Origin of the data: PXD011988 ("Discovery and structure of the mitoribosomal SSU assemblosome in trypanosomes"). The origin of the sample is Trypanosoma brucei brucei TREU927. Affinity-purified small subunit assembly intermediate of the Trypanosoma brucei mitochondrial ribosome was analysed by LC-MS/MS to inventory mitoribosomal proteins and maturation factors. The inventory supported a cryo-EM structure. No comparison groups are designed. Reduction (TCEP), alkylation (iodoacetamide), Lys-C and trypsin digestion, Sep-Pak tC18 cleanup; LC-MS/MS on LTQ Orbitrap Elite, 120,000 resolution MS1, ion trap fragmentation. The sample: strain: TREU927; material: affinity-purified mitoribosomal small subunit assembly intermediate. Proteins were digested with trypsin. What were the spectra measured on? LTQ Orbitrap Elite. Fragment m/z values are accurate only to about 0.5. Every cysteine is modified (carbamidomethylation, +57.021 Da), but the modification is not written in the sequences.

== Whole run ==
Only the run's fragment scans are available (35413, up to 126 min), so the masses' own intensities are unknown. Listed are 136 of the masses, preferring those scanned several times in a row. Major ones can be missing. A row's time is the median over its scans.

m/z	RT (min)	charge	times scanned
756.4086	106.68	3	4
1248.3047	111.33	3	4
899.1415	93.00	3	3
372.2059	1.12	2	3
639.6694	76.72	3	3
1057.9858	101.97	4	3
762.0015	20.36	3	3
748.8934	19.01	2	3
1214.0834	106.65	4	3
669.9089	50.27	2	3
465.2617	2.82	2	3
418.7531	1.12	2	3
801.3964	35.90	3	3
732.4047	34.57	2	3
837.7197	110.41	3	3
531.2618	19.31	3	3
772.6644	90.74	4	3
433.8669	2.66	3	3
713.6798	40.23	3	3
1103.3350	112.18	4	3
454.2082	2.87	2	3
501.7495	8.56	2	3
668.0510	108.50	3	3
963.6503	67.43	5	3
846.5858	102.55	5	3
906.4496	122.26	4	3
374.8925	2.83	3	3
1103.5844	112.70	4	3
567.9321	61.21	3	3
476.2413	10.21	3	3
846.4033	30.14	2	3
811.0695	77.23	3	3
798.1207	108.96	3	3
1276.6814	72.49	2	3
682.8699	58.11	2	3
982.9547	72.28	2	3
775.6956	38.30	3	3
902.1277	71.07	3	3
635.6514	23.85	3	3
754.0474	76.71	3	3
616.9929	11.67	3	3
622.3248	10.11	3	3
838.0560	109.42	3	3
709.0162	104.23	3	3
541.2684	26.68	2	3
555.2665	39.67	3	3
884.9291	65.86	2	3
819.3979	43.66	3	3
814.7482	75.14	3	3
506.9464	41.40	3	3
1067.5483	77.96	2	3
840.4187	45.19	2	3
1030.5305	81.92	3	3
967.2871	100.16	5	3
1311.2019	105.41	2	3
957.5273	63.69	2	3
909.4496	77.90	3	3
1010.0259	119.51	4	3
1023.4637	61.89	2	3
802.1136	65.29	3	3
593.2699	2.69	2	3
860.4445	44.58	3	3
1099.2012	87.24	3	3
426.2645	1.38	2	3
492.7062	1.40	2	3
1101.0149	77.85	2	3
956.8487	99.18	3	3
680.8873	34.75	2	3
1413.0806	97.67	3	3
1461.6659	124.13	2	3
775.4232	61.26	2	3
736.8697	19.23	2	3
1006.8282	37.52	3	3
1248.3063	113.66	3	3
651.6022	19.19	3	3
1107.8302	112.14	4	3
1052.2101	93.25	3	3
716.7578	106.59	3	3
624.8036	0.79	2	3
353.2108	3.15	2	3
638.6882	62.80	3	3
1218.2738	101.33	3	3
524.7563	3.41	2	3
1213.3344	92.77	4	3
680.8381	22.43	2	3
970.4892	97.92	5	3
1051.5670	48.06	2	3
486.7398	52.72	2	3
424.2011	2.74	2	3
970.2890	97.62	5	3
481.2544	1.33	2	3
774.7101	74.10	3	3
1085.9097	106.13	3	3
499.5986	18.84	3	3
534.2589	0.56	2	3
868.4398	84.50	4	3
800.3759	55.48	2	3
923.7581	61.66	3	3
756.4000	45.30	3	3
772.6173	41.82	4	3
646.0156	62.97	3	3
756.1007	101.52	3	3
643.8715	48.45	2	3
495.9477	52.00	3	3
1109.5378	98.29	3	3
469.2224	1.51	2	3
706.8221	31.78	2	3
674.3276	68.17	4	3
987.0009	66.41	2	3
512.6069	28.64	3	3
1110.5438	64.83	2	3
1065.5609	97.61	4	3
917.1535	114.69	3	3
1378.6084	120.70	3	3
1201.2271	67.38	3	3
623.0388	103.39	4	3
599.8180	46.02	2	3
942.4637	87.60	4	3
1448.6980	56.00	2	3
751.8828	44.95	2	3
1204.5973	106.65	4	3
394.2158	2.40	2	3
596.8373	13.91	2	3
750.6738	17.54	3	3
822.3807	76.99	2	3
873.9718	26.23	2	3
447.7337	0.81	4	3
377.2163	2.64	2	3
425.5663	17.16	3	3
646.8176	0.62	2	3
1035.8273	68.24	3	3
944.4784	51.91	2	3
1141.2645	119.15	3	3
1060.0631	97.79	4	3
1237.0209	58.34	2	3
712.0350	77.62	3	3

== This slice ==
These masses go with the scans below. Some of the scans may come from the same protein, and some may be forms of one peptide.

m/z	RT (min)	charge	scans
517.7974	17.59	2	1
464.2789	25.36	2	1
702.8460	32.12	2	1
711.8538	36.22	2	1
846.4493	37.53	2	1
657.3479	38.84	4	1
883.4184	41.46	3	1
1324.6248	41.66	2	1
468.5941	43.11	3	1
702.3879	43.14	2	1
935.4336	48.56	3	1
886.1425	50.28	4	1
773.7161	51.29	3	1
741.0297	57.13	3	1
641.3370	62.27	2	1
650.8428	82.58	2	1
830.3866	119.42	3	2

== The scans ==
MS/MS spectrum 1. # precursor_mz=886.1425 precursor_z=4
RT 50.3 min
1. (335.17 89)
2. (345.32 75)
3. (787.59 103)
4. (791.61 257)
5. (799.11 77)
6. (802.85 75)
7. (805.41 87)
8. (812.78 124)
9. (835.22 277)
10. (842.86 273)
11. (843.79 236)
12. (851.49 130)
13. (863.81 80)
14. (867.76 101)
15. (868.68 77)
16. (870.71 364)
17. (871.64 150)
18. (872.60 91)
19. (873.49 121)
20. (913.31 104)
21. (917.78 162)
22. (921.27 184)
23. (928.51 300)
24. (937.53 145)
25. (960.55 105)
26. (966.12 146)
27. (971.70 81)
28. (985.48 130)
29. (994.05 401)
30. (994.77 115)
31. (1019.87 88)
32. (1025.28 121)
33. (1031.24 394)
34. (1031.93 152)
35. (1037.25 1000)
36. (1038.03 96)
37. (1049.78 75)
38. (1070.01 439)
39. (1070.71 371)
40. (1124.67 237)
Assignment: no peptide assigned

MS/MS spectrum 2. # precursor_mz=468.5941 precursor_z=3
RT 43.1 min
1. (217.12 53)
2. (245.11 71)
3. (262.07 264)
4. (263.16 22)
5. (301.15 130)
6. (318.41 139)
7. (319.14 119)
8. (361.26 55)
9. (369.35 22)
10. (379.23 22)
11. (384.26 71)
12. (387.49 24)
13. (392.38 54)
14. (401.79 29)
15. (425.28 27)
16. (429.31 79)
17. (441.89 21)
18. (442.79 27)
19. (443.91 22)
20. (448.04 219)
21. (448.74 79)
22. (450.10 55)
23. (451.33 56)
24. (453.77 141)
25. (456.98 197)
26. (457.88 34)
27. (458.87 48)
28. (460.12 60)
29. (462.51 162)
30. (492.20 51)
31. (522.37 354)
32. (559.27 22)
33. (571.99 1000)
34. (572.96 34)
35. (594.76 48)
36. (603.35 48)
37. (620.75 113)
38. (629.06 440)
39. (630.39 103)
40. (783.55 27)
Assignment: FNVLYHGLEALK [secure]
Fragment matches: 571.99 -> y10^2, 629.06 -> y11^2, 522.37 -> y9^2, 262.07 -> b2, 462.51 -> precursor-H2O^3, 319.14 -> b5^2, 630.39 -> y6, 245.11 -> b2-NH3, 384.26 -> y7^2, 460.12 -> y4, 361.26 -> b3

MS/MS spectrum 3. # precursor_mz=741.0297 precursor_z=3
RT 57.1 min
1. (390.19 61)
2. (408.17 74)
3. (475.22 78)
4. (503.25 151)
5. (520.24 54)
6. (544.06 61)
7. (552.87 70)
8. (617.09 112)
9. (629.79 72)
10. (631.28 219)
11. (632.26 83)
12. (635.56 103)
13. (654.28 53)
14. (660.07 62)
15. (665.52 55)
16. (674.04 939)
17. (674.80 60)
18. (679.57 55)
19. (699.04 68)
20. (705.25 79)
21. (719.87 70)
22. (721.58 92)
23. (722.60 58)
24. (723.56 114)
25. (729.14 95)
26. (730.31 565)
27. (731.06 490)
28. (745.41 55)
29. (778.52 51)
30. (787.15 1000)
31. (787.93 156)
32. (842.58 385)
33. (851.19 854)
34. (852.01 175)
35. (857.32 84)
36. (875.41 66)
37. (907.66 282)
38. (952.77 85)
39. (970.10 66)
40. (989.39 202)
Assignment: EDYLQLLNQEQHGMLYAR [probable]
Fragment matches: 787.15 -> y13^2, 674.04 -> y11^2, 851.19 -> y14^2, 730.31 -> y12^2, 907.66 -> y15^2, 631.28 -> b5-H2O, 989.39 -> b8 or y16^2, 503.25 -> b4-H2O, 617.09 -> y10^2, 721.58 -> y12-H2O^2, 857.32 -> b7-H2O, 408.17 -> b3, 552.87 -> y9^2, 875.41 -> b7, 390.19 -> b3-H2O, 745.41 -> b6-NH3

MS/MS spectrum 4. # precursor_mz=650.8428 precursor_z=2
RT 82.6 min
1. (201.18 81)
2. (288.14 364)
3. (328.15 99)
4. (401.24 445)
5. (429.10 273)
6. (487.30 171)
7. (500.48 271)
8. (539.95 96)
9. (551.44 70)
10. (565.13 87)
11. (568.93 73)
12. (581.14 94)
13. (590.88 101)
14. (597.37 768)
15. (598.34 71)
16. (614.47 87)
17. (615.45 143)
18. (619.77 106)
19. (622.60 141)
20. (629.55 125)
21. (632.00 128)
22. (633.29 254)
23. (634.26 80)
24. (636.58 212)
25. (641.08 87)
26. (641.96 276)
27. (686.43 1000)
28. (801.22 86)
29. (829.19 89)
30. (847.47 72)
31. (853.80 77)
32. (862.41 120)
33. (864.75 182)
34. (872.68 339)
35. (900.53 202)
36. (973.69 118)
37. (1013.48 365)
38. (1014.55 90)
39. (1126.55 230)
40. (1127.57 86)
Assignment: unknown

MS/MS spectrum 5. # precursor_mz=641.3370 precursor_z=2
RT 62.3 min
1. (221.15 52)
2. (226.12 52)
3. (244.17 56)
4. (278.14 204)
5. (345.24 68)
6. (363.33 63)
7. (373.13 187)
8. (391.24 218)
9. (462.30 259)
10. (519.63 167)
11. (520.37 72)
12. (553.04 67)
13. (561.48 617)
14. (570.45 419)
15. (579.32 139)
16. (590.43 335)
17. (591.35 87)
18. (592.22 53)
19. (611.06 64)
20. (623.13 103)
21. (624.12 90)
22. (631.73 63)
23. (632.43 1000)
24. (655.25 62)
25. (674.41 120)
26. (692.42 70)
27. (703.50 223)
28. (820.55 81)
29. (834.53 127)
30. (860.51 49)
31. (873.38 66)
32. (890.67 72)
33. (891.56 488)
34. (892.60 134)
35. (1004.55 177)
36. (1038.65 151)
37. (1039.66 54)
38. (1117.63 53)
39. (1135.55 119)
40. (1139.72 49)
Assignment: AATFGMLQALMK [secure]
Fragment matches: 632.43 -> precursor-H2O^2, 561.48 -> y10-H2O^2, 891.56 -> y8, 570.45 -> y10^2, 590.43 -> y5, 462.30 -> y4, 703.50 -> y6, 391.24 -> b4 or y3, 278.14 -> y2, 1004.55 -> b10, 1038.65 -> y9, 579.32 -> b6, 892.60 -> y8 iso1, 834.53 -> y7, 674.41 -> b7-H2O, 1135.55 -> b11, 591.35 -> y5 iso1, 820.55 -> b8, 692.42 -> b7, 363.33 -> a4, 244.17 -> b3, 1039.66 -> y9 iso1, 1117.63 -> b11-H2O, 226.12 -> b3-H2O, 1139.72 -> y10

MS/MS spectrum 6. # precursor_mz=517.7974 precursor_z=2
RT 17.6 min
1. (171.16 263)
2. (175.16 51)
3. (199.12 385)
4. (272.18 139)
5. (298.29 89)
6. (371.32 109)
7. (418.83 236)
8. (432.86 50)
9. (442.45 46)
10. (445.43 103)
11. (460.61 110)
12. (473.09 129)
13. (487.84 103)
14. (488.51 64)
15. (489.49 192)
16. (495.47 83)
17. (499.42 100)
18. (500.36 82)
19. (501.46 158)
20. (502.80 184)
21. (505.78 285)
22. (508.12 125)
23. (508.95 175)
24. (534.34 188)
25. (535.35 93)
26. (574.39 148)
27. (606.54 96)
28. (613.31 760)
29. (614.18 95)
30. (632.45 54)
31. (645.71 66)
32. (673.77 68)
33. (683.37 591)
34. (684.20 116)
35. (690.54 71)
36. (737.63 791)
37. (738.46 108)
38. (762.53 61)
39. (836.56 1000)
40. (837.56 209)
Assignment: VVVYEGQIK [favoured]
Fragment matches: 836.56 -> y7, 737.63 -> y6, 199.12 -> b2, 171.16 -> a2, 418.83 -> y7^2, 837.56 -> y7 iso1, 508.95 -> precursor-H2O^2, 574.39 -> y5, 371.32 -> y3-NH3, 738.46 -> y6 iso1, 445.43 -> y4, 298.29 -> b3

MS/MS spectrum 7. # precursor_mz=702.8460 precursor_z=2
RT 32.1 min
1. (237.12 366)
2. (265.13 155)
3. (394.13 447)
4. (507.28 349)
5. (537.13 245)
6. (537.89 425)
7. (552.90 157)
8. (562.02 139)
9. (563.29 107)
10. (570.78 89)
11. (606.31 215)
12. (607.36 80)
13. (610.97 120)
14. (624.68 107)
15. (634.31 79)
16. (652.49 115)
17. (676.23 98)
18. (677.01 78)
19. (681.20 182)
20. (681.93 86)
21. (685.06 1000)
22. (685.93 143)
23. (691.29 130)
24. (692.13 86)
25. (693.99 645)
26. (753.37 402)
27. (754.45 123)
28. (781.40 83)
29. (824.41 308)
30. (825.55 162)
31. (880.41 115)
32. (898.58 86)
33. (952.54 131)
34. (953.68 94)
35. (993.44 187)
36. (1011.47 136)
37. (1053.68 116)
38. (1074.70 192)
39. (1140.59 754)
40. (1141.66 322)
Assignment: TYSTQAFVLSCK [secure]
Fragment matches: 1140.59 -> y10, 693.99 -> precursor-H2O^2, 394.13 -> y3, 753.37 -> y6, 237.12 -> a2, 507.28 -> y4, 1141.66 -> y10 iso1, 824.41 -> y7, 606.31 -> y5, 993.44 -> b9-H2O, 825.55 -> y7 iso1, 265.13 -> b2, 1011.47 -> b9, 952.54 -> y8, 754.45 -> y6 iso1, 652.49 -> y11^2, 880.41 -> b8-H2O, 563.29 -> b5-H2O, 953.68 -> y8 iso1, 570.78 -> y10^2, 781.40 -> b7-H2O, 607.36 -> y5 iso1, 634.31 -> b6-H2O

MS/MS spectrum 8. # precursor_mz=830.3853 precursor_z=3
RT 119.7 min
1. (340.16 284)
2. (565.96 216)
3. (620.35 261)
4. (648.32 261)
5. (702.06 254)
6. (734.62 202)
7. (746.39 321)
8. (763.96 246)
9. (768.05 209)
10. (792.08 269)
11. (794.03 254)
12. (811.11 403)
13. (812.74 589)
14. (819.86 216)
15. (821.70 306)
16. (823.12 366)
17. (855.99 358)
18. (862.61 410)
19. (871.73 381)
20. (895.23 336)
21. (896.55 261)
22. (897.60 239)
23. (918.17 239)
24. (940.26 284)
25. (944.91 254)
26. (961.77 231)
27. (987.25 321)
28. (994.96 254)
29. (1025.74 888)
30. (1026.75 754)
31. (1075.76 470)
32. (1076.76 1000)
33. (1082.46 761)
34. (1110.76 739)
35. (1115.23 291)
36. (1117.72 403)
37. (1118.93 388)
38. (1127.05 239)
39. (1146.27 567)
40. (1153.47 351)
Assignment: unassigned

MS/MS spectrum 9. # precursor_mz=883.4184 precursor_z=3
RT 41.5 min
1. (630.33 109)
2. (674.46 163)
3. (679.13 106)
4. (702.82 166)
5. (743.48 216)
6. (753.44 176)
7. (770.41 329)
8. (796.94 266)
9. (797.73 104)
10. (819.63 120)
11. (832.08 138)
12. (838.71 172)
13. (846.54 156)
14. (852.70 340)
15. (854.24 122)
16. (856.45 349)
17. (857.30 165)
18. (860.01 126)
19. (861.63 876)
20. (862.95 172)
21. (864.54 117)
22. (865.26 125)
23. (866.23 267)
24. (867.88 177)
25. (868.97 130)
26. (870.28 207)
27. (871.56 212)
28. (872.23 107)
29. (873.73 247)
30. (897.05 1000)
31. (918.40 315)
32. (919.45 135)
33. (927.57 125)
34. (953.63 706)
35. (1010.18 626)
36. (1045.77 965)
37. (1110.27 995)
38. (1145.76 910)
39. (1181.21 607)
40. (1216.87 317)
Assignment: DTAAAEALLAESTGGEDKPTEESEVK [secure]
Fragment matches: 897.05 -> y17^2, 1110.27 -> y21^2, 1045.77 -> y20^2, 1145.76 -> y22^2, 861.63 -> y16^2, 953.63 -> y18^2, 1010.18 -> y19^2, 1181.21 -> y23^2, 856.45 -> b9, 1216.87 -> y24^2, 918.40 -> y8, 866.23 -> b18^2, 796.94 -> y15^2, 743.48 -> b8, 753.44 -> y14^2, 702.82 -> y13^2, 857.30 -> b9 iso1, 674.46 -> y12^2, 919.45 -> y8 iso1, 927.57 -> b10, 630.33 -> b7

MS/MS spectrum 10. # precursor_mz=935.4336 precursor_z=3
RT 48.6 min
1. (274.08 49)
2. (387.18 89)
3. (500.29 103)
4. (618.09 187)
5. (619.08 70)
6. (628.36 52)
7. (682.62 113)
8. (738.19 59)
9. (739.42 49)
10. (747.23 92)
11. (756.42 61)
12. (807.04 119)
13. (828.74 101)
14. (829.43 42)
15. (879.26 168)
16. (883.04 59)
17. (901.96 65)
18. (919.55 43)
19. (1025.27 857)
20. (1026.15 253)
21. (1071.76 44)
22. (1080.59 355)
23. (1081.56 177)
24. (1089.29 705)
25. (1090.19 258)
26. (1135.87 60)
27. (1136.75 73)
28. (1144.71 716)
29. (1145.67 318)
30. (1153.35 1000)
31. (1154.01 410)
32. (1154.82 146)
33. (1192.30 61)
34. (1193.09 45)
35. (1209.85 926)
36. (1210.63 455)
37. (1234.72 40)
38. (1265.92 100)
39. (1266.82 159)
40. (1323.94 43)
Assignment: TGDILQQYETYEEPRDVAEEYQK [secure]
Fragment matches: 1153.35 -> y18^2, 1209.85 -> y19^2, 1025.27 -> y16^2, 1089.29 -> y17^2, 618.09 -> y10^2, 879.26 -> y14^2, 807.04 -> y19^3, 682.62 -> y11^2, 500.29 -> b5, 828.74 -> y13^2, 1265.92 -> b21^2 or y20^2, 747.23 -> y12^2, 387.18 -> b4, 901.96 -> y22^3, 756.42 -> b7, 883.04 -> y21^3, 628.36 -> b6, 274.08 -> b3, 919.55 -> b8, 1323.94 -> y21^2, 1234.72 -> y10

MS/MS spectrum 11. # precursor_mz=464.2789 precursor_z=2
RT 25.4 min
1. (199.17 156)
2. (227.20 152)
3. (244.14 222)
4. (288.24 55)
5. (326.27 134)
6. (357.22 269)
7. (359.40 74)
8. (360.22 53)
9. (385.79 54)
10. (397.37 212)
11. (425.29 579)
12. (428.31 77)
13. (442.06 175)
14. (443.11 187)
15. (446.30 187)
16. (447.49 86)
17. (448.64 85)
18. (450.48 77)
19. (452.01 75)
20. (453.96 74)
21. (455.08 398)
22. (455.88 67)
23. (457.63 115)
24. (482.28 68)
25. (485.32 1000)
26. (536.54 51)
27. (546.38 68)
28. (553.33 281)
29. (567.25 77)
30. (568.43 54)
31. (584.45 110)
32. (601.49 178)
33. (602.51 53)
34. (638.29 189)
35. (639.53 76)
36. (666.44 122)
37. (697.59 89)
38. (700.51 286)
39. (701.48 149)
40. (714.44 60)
Assignment: ETLVGALPK [secure]
Fragment matches: 485.32 -> y5, 425.29 -> b4-H2O, 455.08 -> precursor-H2O^2, 553.33 -> b6-H2O, 357.22 -> y3, 244.14 -> y2, 227.20 -> y2-NH3, 326.27 -> b3-H2O, 666.44 -> b7-H2O, 584.45 -> y6, 697.59 -> y7, 428.31 -> y4, 482.28 -> b5-H2O

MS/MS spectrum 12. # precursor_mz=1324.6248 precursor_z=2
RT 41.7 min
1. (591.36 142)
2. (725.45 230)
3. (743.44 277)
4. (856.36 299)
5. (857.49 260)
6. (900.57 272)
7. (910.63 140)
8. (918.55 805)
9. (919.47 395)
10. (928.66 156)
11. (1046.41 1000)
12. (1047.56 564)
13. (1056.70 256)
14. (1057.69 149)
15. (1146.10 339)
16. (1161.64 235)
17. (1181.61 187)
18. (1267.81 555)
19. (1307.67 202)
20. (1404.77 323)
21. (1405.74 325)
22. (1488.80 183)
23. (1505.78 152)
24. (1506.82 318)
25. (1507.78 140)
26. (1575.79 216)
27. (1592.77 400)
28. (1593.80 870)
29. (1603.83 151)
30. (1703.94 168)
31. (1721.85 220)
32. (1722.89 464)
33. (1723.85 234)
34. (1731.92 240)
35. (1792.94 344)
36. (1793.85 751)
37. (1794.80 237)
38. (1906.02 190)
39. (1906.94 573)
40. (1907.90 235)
The same neutral mass as scan 9, in a different charge state and at about the same time. Recurring here: scan 9's b8, b9 and y8.
Assignment: DTAAAEALLAESTGGEDKPTEESEVK [probable]
Fragment matches: 1046.41 -> y9, 918.55 -> y8, 1047.56 -> y9 iso1, 1592.77 -> y15, 919.47 -> y8 iso1, 1792.94 -> y17, 1405.74 -> y13 iso1, 1404.77 -> y13, 856.36 -> b9, 743.44 -> b8, 900.57 -> y8-H2O, 1056.70 -> b11, 1161.64 -> y10, 725.45 -> b8-H2O, 1721.85 -> y16, 1575.79 -> y15-NH3, 1906.02 -> y18, 1488.80 -> y14-NH3, 1703.94 -> y16-H2O, 1505.78 -> y14, 1057.69 -> b11 iso1, 591.36 -> y5

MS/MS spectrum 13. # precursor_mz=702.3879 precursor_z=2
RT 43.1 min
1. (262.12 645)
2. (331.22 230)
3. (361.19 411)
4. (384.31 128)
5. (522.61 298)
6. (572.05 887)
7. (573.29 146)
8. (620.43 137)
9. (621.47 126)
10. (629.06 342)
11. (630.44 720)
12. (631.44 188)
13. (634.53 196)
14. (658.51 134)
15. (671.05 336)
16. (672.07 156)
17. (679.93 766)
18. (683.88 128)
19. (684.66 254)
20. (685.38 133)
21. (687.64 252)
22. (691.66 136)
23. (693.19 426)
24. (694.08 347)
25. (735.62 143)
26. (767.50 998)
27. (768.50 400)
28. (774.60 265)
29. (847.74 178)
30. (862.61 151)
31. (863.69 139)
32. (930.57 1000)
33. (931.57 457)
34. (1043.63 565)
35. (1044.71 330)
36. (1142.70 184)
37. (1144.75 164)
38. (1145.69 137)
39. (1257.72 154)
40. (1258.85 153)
Same neutral mass as scan 2, in a different charge state and at about the same time. Shared peaks include scan 2's b2, b3, y6, y7^2, y9^2, y10^2 and y11^2.
Assignment: FNVLYHGLEALK [secure]
Fragment matches: 930.57 -> y8, 767.50 -> y7, 572.05 -> y10^2, 630.44 -> y6, 262.12 -> b2, 1043.63 -> y9, 931.57 -> y8 iso1, 693.19 -> precursor-H2O^2, 361.19 -> b3, 768.50 -> y7 iso1, 629.06 -> y11^2, 1044.71 -> y9 iso1, 522.61 -> y9^2, 331.22 -> y3, 631.44 -> y6 iso1, 1142.70 -> y10, 1144.75 -> b10, 1257.72 -> b11, 1258.85 -> b11 iso1, 1145.69 -> b10 iso1, 384.31 -> y7^2

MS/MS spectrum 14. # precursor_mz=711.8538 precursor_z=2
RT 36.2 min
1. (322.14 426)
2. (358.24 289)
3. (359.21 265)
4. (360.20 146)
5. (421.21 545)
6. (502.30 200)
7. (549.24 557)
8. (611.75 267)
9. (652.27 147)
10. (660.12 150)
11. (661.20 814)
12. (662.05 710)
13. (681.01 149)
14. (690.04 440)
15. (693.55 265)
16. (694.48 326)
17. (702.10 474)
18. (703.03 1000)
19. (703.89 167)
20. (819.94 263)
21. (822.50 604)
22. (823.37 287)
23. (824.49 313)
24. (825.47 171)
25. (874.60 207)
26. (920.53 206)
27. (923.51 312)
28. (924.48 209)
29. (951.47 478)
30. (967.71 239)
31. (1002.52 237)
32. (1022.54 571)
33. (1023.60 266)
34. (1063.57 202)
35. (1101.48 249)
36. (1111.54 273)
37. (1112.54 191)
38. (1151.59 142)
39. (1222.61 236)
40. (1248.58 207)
Assignment: VTAEAECLQVFR [secure]
Fragment matches: 703.03 -> precursor-H2O^2, 822.50 -> y6, 1022.54 -> y8, 549.24 -> y4, 421.21 -> y3, 951.47 -> y7, 322.14 -> y2, 823.37 -> y6 iso1, 611.75 -> y10^2, 1023.60 -> y8 iso1, 1101.48 -> b10, 1002.52 -> b9, 1222.61 -> y10, 1248.58 -> b11, 1151.59 -> y9

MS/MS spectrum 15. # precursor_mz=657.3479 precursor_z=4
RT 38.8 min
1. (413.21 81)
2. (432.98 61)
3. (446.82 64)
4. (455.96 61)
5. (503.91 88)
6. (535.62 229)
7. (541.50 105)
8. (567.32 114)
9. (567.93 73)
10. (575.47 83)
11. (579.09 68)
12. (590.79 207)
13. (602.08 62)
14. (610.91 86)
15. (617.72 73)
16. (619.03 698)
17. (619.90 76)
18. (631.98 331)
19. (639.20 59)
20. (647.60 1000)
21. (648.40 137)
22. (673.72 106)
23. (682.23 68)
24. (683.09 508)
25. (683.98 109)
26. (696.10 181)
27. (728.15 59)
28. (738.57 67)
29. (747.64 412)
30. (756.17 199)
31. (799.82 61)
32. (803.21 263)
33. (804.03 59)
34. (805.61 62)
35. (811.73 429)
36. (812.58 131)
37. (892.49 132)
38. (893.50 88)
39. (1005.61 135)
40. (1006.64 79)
Assignment: VLDEHGQIIQEAGPSQPVVLHGFR [probable]
Fragment matches: 647.60 -> y12^2, 619.03 -> y11^2, 683.09 -> y13^2, 811.73 -> y15^2, 747.64 -> y14^2, 631.98 -> b11^2, 696.10 -> b13^2, 1005.61 -> b9, 892.49 -> b8, 567.32 -> b10^2, 541.50 -> y15^3, 893.50 -> b8 iso1, 1006.64 -> b9 iso1, 579.09 -> y16^3, 738.57 -> y14-H2O^2, 446.82 -> b8^2, 805.61 -> y22^3

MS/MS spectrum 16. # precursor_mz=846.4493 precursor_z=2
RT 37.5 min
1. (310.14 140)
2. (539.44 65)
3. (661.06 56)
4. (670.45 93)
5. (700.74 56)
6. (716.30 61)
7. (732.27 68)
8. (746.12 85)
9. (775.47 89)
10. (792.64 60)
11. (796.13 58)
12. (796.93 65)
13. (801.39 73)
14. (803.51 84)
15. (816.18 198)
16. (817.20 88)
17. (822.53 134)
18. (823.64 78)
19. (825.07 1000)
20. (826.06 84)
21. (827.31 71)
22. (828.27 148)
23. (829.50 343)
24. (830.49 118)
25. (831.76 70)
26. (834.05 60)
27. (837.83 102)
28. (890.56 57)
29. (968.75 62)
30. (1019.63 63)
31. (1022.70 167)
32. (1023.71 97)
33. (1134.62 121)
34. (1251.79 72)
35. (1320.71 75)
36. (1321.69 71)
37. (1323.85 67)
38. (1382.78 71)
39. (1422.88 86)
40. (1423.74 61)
Assignment: IRVTAEAECLQVFR [probable]
Fragment matches: 1022.70 -> y8, 822.53 -> y6, 1134.62 -> y9-NH3, 837.83 -> precursor-H2O^2, 1023.71 -> y8 iso1, 670.45 -> b6, 1422.88 -> y12, 823.64 -> y6 iso1, 1323.85 -> y11, 1423.74 -> y12 iso1

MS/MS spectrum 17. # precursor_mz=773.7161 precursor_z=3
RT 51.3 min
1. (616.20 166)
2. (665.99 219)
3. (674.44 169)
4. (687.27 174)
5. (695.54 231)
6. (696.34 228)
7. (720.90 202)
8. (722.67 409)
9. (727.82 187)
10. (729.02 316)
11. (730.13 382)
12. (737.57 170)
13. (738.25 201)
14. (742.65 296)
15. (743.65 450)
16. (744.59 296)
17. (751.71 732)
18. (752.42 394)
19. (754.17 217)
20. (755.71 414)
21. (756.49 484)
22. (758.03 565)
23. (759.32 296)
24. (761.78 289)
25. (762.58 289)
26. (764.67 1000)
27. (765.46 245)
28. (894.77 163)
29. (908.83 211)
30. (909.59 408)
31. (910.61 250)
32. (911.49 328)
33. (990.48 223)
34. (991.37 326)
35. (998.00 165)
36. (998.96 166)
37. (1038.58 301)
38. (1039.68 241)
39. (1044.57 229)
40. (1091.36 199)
Assignment: unidentified

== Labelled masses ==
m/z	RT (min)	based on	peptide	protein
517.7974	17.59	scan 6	VVVYEGQIK (uncertain)	Tb07.28B13.850, if the peptide is right
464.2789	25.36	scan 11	ETLVGALPK	Tb07.28B13.850
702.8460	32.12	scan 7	TYSTQAFVLSCK	Tb07.28B13.850
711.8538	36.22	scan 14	VTAEAECLQVFR	Tb07.28B13.850
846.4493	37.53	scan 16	IRVTAEAECLQVFR	Tb07.28B13.850
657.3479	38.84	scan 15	VLDEHGQIIQEAGPSQPVVLHGFR	Tb07.28B13.850
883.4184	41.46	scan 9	DTAAAEALLAESTGGEDKPTEESEVK	Tb07.28B13.850
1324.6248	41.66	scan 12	DTAAAEALLAESTGGEDKPTEESEVK	Tb07.28B13.850
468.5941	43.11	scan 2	FNVLYHGLEALK	Tb07.28B13.850
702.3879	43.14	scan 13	FNVLYHGLEALK	Tb07.28B13.850
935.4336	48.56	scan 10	TGDILQQYETYEEPRDVAEEYQK	Tb07.28B13.850
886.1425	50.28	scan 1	unassigned	-
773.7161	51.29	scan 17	unassigned	-
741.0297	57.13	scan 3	EDYLQLLNQEQHGMLYAR	Tb07.28B13.850
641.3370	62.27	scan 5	AATFGMLQALMK	Tb07.28B13.850
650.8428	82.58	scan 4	unassigned	-
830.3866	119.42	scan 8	unassigned	-

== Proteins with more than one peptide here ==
- Scans 2, 3, 5, 7, 9, 10, 11, 12, 13, 14, 15 and 16: 10 peptides of Translation initiation factor IF-2, chloroplastic (Tb07.28B13.850, Q57WE3). These scans cover residues 420-443, 479-496, 505-528, 591-611, 615-628, 727-749 and 759-784 of its 787 residues. Scan 6 may belong here too.